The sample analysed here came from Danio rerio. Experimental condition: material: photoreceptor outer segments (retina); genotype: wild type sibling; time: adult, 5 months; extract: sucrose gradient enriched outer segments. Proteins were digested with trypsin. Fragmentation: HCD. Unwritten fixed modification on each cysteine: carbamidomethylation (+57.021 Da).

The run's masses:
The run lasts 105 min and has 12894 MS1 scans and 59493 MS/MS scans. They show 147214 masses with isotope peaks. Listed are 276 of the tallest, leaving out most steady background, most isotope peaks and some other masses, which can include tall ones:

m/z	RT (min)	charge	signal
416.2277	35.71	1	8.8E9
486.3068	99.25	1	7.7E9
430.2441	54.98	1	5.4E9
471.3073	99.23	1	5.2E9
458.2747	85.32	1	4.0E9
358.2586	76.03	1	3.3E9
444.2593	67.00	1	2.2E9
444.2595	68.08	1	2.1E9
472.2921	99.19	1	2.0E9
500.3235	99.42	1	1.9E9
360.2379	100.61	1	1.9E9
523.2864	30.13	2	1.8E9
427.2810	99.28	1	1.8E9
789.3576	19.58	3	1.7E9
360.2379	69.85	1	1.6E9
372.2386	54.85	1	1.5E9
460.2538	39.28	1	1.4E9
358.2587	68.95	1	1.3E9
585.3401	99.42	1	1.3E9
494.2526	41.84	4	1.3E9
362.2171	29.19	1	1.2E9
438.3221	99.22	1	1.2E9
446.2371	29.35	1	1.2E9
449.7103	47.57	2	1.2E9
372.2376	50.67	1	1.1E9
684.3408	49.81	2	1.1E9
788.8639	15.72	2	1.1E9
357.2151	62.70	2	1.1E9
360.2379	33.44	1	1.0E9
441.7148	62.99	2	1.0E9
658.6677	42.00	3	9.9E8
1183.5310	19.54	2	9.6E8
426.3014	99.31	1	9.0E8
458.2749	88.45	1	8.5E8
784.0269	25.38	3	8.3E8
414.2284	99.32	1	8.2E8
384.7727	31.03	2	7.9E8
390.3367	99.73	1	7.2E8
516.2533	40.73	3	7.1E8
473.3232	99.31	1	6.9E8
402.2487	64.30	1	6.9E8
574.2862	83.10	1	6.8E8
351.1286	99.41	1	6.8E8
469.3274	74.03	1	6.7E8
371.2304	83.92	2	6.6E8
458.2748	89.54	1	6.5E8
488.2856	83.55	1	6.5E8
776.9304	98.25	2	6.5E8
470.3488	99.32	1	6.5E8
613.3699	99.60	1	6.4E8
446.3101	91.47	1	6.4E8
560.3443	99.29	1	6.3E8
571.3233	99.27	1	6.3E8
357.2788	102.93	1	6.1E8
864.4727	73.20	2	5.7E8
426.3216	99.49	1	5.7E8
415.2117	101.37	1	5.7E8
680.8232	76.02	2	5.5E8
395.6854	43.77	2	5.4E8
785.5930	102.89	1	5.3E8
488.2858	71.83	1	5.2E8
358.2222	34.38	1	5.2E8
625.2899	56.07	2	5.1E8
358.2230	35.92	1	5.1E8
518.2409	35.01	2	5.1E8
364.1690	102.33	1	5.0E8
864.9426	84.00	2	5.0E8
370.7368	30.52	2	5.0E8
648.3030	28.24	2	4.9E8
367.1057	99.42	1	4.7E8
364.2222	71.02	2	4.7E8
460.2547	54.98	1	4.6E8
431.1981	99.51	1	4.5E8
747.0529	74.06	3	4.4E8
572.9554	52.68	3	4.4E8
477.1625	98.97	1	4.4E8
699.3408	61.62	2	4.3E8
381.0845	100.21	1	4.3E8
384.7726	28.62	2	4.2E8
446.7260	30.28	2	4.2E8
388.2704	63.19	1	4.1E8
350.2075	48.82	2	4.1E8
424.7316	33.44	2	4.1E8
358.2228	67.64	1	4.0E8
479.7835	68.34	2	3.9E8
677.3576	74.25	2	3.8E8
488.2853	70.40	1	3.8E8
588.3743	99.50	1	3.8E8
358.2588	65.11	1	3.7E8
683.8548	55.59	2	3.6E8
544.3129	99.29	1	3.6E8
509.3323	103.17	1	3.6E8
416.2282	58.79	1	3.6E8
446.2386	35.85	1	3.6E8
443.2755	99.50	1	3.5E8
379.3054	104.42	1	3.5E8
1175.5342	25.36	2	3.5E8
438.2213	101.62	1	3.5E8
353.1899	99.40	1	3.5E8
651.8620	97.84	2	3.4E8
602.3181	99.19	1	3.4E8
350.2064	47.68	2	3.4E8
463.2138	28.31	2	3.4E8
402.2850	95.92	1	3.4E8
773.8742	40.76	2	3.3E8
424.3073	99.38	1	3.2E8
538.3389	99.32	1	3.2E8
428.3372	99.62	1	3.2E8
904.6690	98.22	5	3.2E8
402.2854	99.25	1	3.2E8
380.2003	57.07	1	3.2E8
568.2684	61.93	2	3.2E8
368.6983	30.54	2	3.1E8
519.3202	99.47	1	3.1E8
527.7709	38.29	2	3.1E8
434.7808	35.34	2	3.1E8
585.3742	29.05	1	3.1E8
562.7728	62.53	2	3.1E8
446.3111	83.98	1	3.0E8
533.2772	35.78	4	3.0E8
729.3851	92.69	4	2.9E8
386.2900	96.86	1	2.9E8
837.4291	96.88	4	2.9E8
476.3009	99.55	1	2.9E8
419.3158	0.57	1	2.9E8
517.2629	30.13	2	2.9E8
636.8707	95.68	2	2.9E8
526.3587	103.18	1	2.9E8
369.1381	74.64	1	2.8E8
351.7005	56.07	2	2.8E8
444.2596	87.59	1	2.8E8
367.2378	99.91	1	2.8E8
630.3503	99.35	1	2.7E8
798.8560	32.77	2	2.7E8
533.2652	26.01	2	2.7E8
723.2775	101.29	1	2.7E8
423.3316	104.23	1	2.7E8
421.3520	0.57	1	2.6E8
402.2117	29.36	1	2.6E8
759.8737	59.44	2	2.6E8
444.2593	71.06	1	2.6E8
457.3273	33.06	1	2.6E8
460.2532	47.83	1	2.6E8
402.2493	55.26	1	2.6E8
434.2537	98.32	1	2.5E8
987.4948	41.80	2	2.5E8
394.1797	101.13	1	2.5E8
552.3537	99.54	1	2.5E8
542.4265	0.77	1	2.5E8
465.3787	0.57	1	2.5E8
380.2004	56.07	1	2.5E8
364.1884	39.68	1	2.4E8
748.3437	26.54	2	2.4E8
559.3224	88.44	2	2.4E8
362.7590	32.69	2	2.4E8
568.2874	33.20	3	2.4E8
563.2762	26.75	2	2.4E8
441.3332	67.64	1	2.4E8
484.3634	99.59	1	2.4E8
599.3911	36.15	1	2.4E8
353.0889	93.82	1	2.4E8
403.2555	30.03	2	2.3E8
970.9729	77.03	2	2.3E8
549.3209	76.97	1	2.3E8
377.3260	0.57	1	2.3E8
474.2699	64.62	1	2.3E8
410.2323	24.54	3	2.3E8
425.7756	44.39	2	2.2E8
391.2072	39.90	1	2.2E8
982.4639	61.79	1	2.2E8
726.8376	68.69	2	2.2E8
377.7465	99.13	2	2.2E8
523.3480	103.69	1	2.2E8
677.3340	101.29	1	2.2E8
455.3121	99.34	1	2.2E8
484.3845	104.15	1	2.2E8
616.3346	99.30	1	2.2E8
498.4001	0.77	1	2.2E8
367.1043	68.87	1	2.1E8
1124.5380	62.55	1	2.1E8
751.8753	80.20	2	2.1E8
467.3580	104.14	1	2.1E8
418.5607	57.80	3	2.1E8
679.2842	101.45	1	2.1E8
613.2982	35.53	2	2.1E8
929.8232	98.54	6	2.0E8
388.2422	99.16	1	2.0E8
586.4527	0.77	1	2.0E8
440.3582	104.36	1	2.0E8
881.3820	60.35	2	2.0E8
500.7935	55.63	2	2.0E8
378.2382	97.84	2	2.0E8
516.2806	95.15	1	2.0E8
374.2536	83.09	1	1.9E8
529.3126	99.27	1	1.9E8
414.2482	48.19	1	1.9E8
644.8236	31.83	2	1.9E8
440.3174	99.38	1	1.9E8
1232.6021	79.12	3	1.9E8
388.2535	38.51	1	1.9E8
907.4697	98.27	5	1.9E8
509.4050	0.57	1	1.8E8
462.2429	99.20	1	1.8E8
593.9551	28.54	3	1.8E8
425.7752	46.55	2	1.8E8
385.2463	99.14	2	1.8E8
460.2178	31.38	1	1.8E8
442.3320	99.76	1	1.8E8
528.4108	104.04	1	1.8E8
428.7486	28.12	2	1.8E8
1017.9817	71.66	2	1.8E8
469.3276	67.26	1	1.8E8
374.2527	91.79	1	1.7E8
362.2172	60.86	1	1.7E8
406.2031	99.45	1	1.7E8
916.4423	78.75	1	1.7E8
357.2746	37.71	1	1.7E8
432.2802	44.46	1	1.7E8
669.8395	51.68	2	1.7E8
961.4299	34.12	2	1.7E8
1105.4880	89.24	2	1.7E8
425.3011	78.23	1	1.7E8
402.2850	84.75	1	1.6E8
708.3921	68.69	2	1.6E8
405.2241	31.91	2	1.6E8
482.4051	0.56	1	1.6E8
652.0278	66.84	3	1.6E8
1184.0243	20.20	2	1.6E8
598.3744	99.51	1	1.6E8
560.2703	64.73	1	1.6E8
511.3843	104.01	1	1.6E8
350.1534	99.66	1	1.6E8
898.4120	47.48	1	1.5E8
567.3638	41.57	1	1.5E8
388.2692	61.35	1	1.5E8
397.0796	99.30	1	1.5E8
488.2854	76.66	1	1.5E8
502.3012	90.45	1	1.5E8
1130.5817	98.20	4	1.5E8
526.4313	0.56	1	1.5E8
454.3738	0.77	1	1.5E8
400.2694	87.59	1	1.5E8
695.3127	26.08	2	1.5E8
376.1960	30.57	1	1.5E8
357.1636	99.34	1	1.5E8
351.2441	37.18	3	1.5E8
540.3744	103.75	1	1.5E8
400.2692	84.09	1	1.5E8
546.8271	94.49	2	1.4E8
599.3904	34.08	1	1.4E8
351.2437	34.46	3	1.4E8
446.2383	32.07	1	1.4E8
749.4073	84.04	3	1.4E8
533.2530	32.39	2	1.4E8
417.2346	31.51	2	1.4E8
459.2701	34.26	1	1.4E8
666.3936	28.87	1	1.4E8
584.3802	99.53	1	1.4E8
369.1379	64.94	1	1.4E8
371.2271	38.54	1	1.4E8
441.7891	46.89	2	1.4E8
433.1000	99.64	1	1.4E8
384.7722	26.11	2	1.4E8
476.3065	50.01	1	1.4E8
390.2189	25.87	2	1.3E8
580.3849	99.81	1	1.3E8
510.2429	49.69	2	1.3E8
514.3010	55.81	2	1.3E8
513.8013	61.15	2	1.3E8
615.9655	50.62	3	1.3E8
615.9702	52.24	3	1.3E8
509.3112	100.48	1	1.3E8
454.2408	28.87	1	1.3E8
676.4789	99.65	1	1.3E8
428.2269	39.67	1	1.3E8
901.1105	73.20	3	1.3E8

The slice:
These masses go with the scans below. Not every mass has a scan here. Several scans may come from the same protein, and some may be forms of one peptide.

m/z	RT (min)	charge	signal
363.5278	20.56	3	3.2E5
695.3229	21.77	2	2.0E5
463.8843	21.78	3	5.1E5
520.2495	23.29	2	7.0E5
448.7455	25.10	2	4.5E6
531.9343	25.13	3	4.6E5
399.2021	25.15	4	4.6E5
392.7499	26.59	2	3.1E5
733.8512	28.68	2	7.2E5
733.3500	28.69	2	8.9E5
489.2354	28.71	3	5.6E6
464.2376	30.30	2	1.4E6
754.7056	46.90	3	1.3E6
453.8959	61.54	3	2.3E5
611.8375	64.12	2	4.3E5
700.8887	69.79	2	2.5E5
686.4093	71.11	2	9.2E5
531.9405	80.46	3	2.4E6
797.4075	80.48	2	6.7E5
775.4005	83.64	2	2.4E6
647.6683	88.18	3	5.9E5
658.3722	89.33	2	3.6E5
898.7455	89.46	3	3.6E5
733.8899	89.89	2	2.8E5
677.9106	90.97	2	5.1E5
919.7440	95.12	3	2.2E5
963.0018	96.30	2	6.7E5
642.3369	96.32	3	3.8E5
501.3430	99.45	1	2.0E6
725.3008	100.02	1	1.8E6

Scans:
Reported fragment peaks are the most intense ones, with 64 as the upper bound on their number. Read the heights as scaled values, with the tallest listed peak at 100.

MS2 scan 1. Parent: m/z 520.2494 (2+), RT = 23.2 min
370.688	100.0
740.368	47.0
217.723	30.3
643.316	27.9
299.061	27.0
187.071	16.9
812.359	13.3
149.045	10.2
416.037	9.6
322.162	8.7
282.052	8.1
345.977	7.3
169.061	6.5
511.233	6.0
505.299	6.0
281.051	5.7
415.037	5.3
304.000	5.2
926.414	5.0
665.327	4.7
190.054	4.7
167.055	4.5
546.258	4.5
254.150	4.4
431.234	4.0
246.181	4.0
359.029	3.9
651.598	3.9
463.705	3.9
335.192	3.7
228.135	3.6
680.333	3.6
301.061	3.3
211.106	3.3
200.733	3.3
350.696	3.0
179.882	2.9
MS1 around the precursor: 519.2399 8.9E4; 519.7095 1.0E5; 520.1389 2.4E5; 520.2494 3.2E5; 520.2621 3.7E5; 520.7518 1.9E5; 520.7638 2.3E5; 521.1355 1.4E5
Fragment assignments: 211.106 (b2-17); 228.135 (b2); 335.192 (y3); 463.705 (y8^2); 505.299 (y5); 665.327 (y6); 812.359 (y7); 926.414 (y8)
Best hit: INM[Oxidation]CGLTSK
P(correct): 0.90
Probable co-eluting peptide: EGIPPDQQR, 2+, precursor 520.26. Ions: 187.071 (b2); 431.234 (y3); 546.258 (y4); 643.316 (y5); 740.368 (y6)

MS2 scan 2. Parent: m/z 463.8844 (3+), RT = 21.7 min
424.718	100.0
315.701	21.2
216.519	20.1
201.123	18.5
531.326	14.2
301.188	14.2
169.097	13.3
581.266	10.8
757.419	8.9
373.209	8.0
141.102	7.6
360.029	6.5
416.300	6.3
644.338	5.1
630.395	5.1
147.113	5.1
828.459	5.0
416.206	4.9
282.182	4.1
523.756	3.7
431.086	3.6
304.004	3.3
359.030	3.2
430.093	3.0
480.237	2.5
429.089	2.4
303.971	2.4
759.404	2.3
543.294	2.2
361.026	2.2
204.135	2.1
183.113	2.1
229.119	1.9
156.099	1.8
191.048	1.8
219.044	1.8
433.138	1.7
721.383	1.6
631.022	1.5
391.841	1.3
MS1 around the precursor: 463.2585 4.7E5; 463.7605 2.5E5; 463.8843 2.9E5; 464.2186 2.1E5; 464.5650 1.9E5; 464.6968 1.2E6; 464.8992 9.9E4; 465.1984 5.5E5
Fragment assignments: 147.113 (y1); 201.123 (a2); 229.119 (b2); 373.209 (y3); 480.237 (y8^2); 523.756 (y9^2); 581.266 (y10^2)
Best hit: DLDSAEKEEPEK
P(correct): 0.90

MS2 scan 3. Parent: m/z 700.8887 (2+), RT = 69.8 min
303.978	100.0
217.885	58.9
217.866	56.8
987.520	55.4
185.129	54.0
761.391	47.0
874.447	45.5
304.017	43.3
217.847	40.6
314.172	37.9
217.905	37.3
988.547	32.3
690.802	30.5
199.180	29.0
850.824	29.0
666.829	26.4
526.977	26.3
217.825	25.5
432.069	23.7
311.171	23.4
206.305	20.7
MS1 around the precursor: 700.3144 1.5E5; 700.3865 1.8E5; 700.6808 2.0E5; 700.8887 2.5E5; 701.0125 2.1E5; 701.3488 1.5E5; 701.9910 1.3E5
Fragment assignments: 185.129 (b2); 314.172 (b3); 874.447 (y8); 987.520 (y9)
Best hit: LAEVLSATEELPK isolated at M+1
P(correct): 0.85

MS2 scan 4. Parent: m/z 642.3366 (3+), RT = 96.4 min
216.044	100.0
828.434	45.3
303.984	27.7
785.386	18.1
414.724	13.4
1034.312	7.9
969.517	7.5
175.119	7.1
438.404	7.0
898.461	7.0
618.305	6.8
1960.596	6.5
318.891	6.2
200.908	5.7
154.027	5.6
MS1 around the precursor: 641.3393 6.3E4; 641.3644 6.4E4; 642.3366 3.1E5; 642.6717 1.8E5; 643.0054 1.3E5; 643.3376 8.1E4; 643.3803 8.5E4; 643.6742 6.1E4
Fragment assignments: 175.119 (y1); 414.724 (y6^2); 618.305 (y4); 785.386 (b7); 828.434 (y6); 898.461 (b8); 969.517 (b9)
Best hit: IPMNTLDLAQPIEQWR
P(correct): 0.90

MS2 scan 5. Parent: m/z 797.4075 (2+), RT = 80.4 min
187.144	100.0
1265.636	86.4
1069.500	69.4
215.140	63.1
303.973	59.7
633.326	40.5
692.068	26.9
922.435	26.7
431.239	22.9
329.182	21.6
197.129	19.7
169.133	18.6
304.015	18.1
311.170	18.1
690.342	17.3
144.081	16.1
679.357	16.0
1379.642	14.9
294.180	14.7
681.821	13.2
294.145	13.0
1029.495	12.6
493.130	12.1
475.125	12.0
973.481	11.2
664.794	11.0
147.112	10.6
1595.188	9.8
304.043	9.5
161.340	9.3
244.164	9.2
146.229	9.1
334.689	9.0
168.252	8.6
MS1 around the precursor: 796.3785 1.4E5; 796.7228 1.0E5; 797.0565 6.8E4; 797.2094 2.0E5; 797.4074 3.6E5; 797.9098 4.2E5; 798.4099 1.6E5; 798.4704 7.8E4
Fragment assignments: 147.112 (y1); 187.144 (a2); 197.129 (b2-18); 215.140 (b2); 294.180 (y2); 311.170 (b3-18); 329.182 (b3); 431.239 (y3); 633.326 (y10^2); 679.357 (y5); 681.821 (y11-17^2); 690.342 (y11^2); 922.435 (y7); 1069.500 (y8); 1265.636 (y10)
Best hit: TLNPVFNETFHFK
P(correct): 0.99

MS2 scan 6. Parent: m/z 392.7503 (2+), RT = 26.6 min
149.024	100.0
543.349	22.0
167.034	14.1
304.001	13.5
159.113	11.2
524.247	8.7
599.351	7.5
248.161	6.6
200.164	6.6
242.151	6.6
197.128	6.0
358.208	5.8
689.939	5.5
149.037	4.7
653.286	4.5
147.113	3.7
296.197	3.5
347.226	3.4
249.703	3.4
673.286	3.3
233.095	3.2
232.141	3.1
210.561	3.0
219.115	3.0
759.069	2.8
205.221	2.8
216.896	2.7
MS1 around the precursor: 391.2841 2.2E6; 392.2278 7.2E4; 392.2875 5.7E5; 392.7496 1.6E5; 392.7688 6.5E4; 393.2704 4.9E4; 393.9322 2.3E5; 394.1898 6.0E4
Fragment assignments: 147.113 (y1); 242.151 (b2); 248.161 (y2); 347.226 (y3); 543.349 (y5)
Best hit: LQPVVTK
P(correct): 0.90

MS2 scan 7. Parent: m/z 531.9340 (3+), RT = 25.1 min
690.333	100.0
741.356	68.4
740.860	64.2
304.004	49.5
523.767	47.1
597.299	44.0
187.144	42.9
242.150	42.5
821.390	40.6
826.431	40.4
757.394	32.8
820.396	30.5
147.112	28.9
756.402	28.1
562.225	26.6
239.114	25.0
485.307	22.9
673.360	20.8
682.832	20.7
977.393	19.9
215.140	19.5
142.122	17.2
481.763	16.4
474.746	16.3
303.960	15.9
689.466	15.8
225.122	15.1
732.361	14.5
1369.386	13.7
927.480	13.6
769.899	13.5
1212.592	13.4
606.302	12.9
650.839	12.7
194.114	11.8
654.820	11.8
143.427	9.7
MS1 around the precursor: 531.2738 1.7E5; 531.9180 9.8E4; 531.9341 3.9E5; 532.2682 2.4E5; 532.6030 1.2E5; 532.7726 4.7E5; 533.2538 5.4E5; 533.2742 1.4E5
Fragment assignments: 147.112 (y1); 187.144 (a2); 215.140 (b2); 523.767 (y8^2); 597.299 (y9^2); 654.820 (y10^2); 690.333 (y11^2); 740.860 (y12^2); 741.356 (y12^2 isotope)
Best hit: LTADFREDQDQKK
P(correct): 0.98

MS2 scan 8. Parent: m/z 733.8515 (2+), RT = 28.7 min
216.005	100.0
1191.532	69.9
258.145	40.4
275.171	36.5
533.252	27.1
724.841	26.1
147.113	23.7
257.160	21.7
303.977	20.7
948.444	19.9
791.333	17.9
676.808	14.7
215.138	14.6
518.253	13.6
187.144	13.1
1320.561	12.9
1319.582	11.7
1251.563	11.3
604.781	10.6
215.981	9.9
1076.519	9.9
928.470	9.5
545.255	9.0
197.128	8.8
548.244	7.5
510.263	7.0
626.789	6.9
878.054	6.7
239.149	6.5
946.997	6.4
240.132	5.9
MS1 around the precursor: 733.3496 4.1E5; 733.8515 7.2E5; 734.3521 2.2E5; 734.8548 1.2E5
Fragment assignments: 147.113 (y1); 187.144 (a2); 197.128 (b2-18); 215.138 (b2); 257.160 (y2-18); 258.145 (y2-17); 275.171 (y2); 518.253 (y4); 533.252 (y8^2); 548.244 (internal DFRE); 676.808 (y11^2); 724.841 (precursor-17^2); 948.444 (b8); 1191.532 (b10); 1251.563 (y10); 1319.582 (b11)
Best hit: LTADFREDQDQK isolated at M+1
P(correct): 0.99

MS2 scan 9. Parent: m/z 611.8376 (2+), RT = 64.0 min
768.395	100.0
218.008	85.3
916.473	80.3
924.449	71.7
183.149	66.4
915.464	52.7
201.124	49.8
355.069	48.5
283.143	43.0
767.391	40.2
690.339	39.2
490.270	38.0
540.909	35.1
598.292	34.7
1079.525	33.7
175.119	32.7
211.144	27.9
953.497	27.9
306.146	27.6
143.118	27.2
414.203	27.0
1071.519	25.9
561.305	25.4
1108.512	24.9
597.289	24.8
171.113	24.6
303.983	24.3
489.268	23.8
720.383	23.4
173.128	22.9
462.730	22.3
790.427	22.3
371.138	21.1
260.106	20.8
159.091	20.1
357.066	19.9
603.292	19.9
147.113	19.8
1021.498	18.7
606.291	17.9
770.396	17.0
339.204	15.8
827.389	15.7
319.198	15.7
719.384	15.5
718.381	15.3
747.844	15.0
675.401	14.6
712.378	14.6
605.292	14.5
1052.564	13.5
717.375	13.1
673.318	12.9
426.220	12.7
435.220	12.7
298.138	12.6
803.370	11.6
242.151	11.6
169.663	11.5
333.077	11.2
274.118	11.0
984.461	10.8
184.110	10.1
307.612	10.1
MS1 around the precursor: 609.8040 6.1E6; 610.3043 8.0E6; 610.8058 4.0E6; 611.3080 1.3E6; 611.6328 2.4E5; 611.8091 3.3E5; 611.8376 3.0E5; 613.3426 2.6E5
Fragment assignments: 143.118 (a2); 147.113 (y1); 171.113 (b2); 675.401 (y7); 790.427 (y8); 953.497 (y9); 1052.564 (y10)
Best hit: GIVYDTGGLSIK
P(correct): 0.90
Probable co-eluting peptide: AAYFGIYDTAK, 2+, precursor 610.30. Ions: 306.146 (b3); 319.198 (y3); 597.289 (y5); 767.391 (y7)

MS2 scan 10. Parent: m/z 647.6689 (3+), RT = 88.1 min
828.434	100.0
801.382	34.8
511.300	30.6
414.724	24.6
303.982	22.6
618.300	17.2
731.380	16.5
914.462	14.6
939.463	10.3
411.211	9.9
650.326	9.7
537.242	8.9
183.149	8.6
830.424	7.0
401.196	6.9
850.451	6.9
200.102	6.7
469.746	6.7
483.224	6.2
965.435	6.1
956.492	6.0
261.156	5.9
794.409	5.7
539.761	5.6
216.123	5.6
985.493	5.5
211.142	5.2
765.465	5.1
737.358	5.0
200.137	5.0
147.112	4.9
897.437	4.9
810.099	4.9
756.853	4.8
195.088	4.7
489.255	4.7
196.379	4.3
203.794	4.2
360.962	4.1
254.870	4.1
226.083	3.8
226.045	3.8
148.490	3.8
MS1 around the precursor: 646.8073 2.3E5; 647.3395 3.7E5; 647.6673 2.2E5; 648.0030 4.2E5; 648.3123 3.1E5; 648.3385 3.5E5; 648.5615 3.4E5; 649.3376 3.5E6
Against scan 4, this peptide measures about 16.00 Da heavier. Shared peaks include scan 4's y4, y6 and y6^2. Shifted by that mass: that scan's b7 to 801.382, b8 to 914.462, b9 to 985.493.
Fragment assignments: 183.149 (a2); 200.102 (internal AQ); 211.142 (b2); 414.724 (y6^2); 469.746 (y7-18^2); 489.255 (y3); 618.300 (y4); 731.380 (y5); 801.382 (b7); 828.434 (y6); 897.437 (b8-17); 914.462 (b8); 939.463 (y7-17); 956.492 (y7); 985.493 (b9)
Best hit: IPM[Oxidation]NTLDLAQPIEQWR
P(correct): 0.99

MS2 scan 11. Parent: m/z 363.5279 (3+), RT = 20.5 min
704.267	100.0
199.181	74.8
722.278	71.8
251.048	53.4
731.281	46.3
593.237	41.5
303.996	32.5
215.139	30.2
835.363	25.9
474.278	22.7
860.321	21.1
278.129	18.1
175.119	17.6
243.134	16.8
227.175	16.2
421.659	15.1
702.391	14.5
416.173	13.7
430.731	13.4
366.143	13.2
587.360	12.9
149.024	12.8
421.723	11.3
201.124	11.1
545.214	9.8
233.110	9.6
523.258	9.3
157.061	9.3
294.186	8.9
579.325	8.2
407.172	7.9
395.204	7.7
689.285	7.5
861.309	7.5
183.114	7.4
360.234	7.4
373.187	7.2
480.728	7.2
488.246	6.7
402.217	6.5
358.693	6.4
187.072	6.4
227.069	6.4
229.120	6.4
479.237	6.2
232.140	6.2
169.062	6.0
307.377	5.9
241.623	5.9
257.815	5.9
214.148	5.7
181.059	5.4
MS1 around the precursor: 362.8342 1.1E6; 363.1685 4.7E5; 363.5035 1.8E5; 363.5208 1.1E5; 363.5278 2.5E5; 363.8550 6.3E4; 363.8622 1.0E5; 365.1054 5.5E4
Fragment assignments: 201.124 (a2); 229.120 (b2); 294.186 (y5^2); 360.234 (y3); 402.217 (y7^2); 421.723 (y8-18^2); 430.731 (y8^2); 474.278 (y4); 479.237 (y9-18^2); 488.246 (y9^2); 587.360 (y5); 702.391 (y6)
Best hit: LDGTDINGRK
P(correct): 0.65
Not ruled out: LDGTDLNGRK (0.25)

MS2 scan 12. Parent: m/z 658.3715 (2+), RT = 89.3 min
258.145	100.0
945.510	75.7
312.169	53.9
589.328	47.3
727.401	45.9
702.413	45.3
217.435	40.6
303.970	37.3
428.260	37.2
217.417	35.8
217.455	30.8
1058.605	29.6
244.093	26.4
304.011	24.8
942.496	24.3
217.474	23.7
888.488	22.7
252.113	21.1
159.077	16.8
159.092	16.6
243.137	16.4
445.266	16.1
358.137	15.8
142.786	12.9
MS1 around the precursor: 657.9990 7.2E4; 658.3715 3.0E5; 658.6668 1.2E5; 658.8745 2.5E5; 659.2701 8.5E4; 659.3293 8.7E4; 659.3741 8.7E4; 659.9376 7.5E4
Fragment assignments: 159.077 (b2); 159.092 (immonium W); 258.145 (b3); 589.328 (y6); 702.413 (y7); 727.401 (b7); 888.488 (y8); 942.496 (b9); 945.510 (y9); 1058.605 (y10)
Best hit: TGVIGWISQGIGK
P(correct): 0.99

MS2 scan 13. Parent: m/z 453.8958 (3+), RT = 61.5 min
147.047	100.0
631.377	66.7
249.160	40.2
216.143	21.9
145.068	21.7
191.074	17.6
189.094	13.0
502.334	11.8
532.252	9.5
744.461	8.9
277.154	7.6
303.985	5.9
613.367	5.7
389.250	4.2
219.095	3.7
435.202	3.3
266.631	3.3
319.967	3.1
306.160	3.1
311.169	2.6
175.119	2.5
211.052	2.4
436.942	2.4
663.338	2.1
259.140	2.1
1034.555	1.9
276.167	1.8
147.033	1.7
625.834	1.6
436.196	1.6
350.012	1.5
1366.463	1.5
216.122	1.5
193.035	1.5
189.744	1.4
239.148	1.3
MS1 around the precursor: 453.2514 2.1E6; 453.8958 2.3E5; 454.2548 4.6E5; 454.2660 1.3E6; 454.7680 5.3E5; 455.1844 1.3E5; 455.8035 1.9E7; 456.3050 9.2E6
Fragment assignments: 145.068 (y2-17^2); 175.119 (y1); 266.631 (y4^2); 306.160 (y2); 435.202 (y3); 532.252 (y4)
Best hit: LTHELSFPEMR
P(correct): 0.90

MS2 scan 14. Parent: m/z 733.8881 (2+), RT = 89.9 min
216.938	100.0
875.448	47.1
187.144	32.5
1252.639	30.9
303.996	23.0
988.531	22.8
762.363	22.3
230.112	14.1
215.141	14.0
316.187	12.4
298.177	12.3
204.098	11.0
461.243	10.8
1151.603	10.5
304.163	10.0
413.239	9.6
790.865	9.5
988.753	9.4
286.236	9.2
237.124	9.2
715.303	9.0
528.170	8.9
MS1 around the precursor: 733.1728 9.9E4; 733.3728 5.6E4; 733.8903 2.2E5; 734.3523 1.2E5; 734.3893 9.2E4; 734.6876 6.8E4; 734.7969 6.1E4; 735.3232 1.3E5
Fragment assignments: 187.144 (a2); 215.141 (b2); 298.177 (b3-18); 304.163 (y2); 316.187 (b3); 461.243 (b4-18); 762.363 (y6); 875.448 (y7); 988.531 (y8); 1151.603 (y9); 1252.639 (y10)
Best hit: TLTYIITELDER
P(correct): 0.99

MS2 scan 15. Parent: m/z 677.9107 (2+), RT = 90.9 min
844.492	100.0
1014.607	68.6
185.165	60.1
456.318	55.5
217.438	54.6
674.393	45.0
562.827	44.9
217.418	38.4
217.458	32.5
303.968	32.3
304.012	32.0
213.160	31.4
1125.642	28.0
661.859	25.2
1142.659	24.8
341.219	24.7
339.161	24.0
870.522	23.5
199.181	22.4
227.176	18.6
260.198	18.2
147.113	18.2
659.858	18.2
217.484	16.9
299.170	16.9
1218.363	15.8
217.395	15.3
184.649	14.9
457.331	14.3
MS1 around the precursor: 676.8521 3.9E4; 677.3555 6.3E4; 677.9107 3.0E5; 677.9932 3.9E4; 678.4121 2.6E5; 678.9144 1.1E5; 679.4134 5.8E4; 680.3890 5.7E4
Fragment assignments: 147.113 (y1); 185.165 (a2); 213.160 (b2); 260.198 (y2); 299.170 (internal QGL); 341.219 (b3); 456.318 (y4); 562.827 (y11-18^2); 674.393 (y6); 844.492 (y8); 1014.607 (y10); 1125.642 (y11-17); 1142.659 (y11)
Best hit: IVQGLGLSMPVLK
P(correct): 0.99

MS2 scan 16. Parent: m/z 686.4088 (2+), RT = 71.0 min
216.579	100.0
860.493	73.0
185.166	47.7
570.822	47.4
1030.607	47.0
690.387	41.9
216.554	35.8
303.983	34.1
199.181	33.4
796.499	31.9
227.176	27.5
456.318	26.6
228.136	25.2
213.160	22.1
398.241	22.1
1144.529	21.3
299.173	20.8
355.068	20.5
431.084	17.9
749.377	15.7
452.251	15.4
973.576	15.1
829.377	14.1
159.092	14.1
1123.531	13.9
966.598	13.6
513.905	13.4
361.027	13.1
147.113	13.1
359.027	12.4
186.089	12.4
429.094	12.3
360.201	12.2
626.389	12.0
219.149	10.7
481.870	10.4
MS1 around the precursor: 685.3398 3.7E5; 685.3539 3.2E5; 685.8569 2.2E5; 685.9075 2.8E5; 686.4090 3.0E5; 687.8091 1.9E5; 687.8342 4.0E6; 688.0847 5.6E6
Fragment assignments: 147.113 (y1); 185.166 (a2); 213.160 (b2); 228.136 (internal GLG); 299.173 (internal QGL); 398.241 (b4); 456.318 (y4); 570.822 (y11-18^2); 626.389 (y6-64); 690.387 (y6); 796.499 (y8-64); 860.493 (y8); 966.598 (y10-64); 973.576 (y9); 1030.607 (y10)
Best hit: IVQGLGLSM[Oxidation]PVLK isolated at M+1
P(correct): 0.99

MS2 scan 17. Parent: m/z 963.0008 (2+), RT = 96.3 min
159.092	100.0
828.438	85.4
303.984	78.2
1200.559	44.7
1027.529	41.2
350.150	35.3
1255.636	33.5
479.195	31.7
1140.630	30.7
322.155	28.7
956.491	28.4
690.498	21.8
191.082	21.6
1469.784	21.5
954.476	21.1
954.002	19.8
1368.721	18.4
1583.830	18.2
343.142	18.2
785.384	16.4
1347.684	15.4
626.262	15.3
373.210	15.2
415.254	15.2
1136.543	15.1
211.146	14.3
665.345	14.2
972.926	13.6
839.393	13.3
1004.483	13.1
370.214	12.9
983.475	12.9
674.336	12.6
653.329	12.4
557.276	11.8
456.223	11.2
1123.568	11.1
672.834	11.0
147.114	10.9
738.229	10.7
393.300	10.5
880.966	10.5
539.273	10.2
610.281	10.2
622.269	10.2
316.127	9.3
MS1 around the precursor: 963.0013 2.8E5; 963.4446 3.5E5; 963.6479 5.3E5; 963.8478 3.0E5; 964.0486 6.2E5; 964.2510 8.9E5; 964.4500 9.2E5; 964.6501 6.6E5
Compared with scan 10, this peptide measures about 16.00 Da lighter. Shared peaks include scan 10's b2, y6 and y7. Shifted by that mass: that scan's b7 to 785.384.
Fragment assignments: 159.092 (immonium W); 211.146 (b2); 343.142 (internal PMN); 456.223 (b4); 539.273 (b5-18); 557.276 (b5); 653.329 (b6-17); 785.384 (b7); 828.438 (y6); 954.002 (precursor-18^2); 954.476 (precursor-17^2); 956.491 (y7); 1027.529 (y8); 1123.568 (y9-17); 1140.630 (y9); 1255.636 (y10); 1368.721 (y11); 1469.784 (y12); 1583.830 (y13)
Best hit: IPMNTLDLAQPIEQWR
P(correct): 0.99

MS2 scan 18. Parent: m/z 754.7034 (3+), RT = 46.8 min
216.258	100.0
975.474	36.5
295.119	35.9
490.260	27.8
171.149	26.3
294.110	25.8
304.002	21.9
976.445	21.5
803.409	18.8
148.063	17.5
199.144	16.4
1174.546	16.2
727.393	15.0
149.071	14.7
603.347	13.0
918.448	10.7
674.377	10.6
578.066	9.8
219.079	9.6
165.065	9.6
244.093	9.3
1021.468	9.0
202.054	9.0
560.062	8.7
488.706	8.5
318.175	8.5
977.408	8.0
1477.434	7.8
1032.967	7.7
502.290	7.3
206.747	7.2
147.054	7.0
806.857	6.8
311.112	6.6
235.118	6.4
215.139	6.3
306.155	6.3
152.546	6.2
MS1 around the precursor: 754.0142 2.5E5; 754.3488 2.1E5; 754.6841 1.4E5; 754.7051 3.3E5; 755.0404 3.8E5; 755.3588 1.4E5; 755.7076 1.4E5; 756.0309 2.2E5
Fragment assignments: 171.149 (a2); 199.144 (b2); 306.155 (internal PHA); 318.175 (y3); 490.260 (y5); 603.347 (y6); 674.377 (y7); 918.448 (y9); 975.474 (y10); 1021.468 (b20-17^2); 1174.546 (b11)
Best hit: VVPHAPNTQDDLGDEAITANGK
P(correct): 0.90

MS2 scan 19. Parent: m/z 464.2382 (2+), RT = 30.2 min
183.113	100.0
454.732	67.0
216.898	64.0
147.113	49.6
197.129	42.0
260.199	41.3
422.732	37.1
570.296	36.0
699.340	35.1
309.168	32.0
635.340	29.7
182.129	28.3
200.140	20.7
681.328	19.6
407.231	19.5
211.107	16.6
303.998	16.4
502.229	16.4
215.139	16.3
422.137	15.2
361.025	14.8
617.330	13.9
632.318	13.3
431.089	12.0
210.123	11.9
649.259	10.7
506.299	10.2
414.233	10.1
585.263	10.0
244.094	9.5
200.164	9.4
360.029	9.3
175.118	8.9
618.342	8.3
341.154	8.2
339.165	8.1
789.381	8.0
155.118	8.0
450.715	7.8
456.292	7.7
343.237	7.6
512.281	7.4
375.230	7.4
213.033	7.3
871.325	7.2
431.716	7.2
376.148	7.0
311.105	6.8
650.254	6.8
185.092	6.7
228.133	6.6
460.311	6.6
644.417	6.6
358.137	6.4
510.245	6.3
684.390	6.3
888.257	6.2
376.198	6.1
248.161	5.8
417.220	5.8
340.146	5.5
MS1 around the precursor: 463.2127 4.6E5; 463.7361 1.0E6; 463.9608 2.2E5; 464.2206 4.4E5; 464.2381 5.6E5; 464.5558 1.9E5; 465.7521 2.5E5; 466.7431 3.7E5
Fragment assignments: 147.113 (y1); 200.140 (a2); 210.123 (b2-18); 211.107 (b2-17); 228.133 (b2); 260.199 (y2); 339.165 (b3-18); 340.146 (b3-17); 343.237 (y3-64); 407.231 (y3); 454.732 (precursor-18^2); 502.229 (b4-18); 506.299 (y4-64); 570.296 (y4); 635.340 (y5-64); 649.259 (b5-18); 650.254 (b5-17); 681.328 (y5-18); 699.340 (y5)
Best hit: QVEYM[Oxidation]IK isolated at M+1
P(correct): 0.99

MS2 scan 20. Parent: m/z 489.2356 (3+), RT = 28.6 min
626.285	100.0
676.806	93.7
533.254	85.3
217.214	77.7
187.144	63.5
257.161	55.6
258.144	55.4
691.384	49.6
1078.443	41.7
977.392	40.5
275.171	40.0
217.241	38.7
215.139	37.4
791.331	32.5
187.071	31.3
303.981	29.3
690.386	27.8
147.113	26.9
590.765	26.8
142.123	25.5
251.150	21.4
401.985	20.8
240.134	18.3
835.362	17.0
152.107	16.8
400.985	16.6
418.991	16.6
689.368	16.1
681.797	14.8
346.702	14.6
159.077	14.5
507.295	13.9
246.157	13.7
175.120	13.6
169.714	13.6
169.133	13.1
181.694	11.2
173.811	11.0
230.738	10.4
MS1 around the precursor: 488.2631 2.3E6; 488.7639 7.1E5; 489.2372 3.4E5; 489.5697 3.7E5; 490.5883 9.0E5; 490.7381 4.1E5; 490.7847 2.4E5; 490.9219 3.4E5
Compared with scan 7, this peptide measures about 128.10 Da lighter. Shared peaks include scan 7's b2 and y1. Moved by the same mass, divided by the ion's charge: scan 7's y9^2 to 533.254 (y8^2 here), y10^2 to 590.765 (y9^2 here), y11^2 to 626.285 (y10^2 here), y12^2 to 676.806 (y11^2 here).
Fragment assignments: 147.113 (y1); 159.077 (internal AD-28); 187.071 (internal AD); 187.144 (a2); 215.139 (b2); 257.161 (y2-18); 258.144 (y2-17); 275.171 (y2); 533.254 (y8^2); 590.765 (y9^2); 626.285 (y10^2); 676.806 (y11^2)
Best hit: LTADFREDQDQK
P(correct): 0.99

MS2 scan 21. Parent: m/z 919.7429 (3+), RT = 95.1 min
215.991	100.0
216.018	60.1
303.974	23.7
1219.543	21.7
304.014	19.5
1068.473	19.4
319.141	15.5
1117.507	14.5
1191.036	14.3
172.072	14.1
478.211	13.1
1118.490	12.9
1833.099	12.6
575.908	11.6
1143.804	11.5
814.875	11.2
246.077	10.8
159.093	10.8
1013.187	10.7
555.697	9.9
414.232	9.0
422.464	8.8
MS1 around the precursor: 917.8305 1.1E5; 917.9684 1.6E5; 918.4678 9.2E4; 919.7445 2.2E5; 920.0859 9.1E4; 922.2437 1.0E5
Fragment assignments: 172.072 (b2); 319.141 (b3); 414.232 (y4-17); 814.875 (y14^2); 1117.507 (y19^2); 1191.036 (y20^2); 1219.543 (y21^2)
Best hit: NGFGFVEFDDYRDADDAVYELNGK isolated at M+1
P(correct): 0.60

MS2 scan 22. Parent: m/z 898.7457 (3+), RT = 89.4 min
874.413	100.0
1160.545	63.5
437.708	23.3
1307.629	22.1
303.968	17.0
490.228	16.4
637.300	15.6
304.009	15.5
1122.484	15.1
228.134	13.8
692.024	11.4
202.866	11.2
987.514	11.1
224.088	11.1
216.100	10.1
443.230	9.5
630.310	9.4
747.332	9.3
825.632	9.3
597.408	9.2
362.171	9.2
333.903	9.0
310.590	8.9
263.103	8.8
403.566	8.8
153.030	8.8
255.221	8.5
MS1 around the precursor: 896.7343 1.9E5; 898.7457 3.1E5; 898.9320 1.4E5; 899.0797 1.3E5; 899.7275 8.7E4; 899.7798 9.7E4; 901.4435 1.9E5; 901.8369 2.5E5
Fragment assignments: 216.100 (b2); 437.708 (y7^2); 443.230 (b4); 874.413 (y7)
Best hit: NTLNPYYNESFSFEIPQDQMQK isolated at M+1
P(correct): 0.60

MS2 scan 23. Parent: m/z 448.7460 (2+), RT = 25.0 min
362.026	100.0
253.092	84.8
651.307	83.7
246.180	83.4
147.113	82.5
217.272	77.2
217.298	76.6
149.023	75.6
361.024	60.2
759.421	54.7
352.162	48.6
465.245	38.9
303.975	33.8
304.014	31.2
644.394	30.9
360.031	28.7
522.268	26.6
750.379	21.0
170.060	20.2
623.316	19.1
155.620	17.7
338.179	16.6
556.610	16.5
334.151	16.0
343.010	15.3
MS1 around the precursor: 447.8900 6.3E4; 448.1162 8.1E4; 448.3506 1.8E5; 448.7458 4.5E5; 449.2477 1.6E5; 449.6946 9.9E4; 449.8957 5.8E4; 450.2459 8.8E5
Fragment assignments: 147.113 (y1); 246.180 (y2); 253.092 (b2); 334.151 (b3-18); 352.162 (b3); 465.245 (b4); 522.268 (b5); 623.316 (a6); 644.394 (y6); 651.307 (b6); 750.379 (b7); 759.421 (y7)
Best hit: HDVIGEVK
P(correct): 0.99

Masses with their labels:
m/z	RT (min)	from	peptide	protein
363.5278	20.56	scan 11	LDGTDINGRK (I or L uncertain)	srsf5a
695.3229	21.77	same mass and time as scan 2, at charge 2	DLDSAEKEEPEK	syt2a
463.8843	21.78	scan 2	DLDSAEKEEPEK	syt2a
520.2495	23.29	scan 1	INM[Oxidation]CGLTSK	got1
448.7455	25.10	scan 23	HDVIGEVK	syt2a
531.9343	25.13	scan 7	LTADFREDQDQKK	got1
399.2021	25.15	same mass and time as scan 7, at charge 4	LTADFREDQDQKK	got1
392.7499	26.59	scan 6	LQPVVTK	npepl1
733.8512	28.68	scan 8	LTADFREDQDQK isolated at M+1	got1
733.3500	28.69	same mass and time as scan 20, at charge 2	LTADFREDQDQK	got1
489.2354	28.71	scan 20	LTADFREDQDQK	got1
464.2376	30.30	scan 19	QVEYM[Oxidation]IK isolated at M+1	got1
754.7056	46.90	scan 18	VVPHAPNTQDDLGDEAITANGK	Uncharacterized protein isoform X1 (A0AC58IY22)
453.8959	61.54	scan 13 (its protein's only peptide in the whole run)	LTHELSFPEMR	cox4i1l (rests on one peptide)
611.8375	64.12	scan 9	GIVYDTGGLSIK	npepl1
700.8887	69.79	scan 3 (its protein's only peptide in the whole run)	LAEVLSATEELPK isolated at M+1	impg2b (rests on one peptide)
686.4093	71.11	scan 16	IVQGLGLSM[Oxidation]PVLK isolated at M+1	Uncharacterized protein isoform X1 (A0AC58IY22)
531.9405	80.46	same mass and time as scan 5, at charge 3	TLNPVFNETFHFK	syt2a
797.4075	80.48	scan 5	TLNPVFNETFHFK	syt2a
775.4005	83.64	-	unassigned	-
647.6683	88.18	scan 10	IPM[Oxidation]NTLDLAQPIEQWR	syt2a
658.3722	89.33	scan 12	TGVIGWISQGIGK	Uncharacterized protein isoform X1 (A0AC58IY22)
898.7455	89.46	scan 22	NTLNPYYNESFSFEIPQDQMQK isolated at M+1 (uncertain)	syt2a, if the peptide is right
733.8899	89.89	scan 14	TLTYIITELDER	atp6v1d
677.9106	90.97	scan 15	IVQGLGLSMPVLK	Uncharacterized protein isoform X1 (A0AC58IY22)
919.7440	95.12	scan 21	NGFGFVEFDDYRDADDAVYELNGK isolated at M+1 (uncertain)	srsf5a, if the peptide is right
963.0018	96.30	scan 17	IPMNTLDLAQPIEQWR	syt2a
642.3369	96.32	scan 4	IPMNTLDLAQPIEQWR	syt2a
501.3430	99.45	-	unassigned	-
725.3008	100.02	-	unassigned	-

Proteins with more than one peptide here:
- Scans 1, 7, 8, 19 and 20: 4 peptides of Aspartate aminotransferase (got1, Q7ZUW8). These scans cover residues 18-30, 367-373 and 385-393 of its 410 residues.
- Scans 2, 4, 5, 10, 17 and 23: 4 peptides of Synaptotagmin-2 isoform X1 (syt2a, A0AC58INT1). These scans cover residues 207-219 and 243-278 of its 430 residues. Scan 22 may belong here too.
- Scans 6 and 9: 2 peptides of Aminopeptidase-like 1 (npepl1, Q561T4). These scans cover residues 43-49 and 261-272 of its 525 residues.
- Scans 12, 15, 16 and 18: 3 peptides of Uncharacterized protein isoform X1 (LOC141380947, A0AC58IY22). These scans cover residues 8-29, 100-112 and 236-248 of its 268 residues.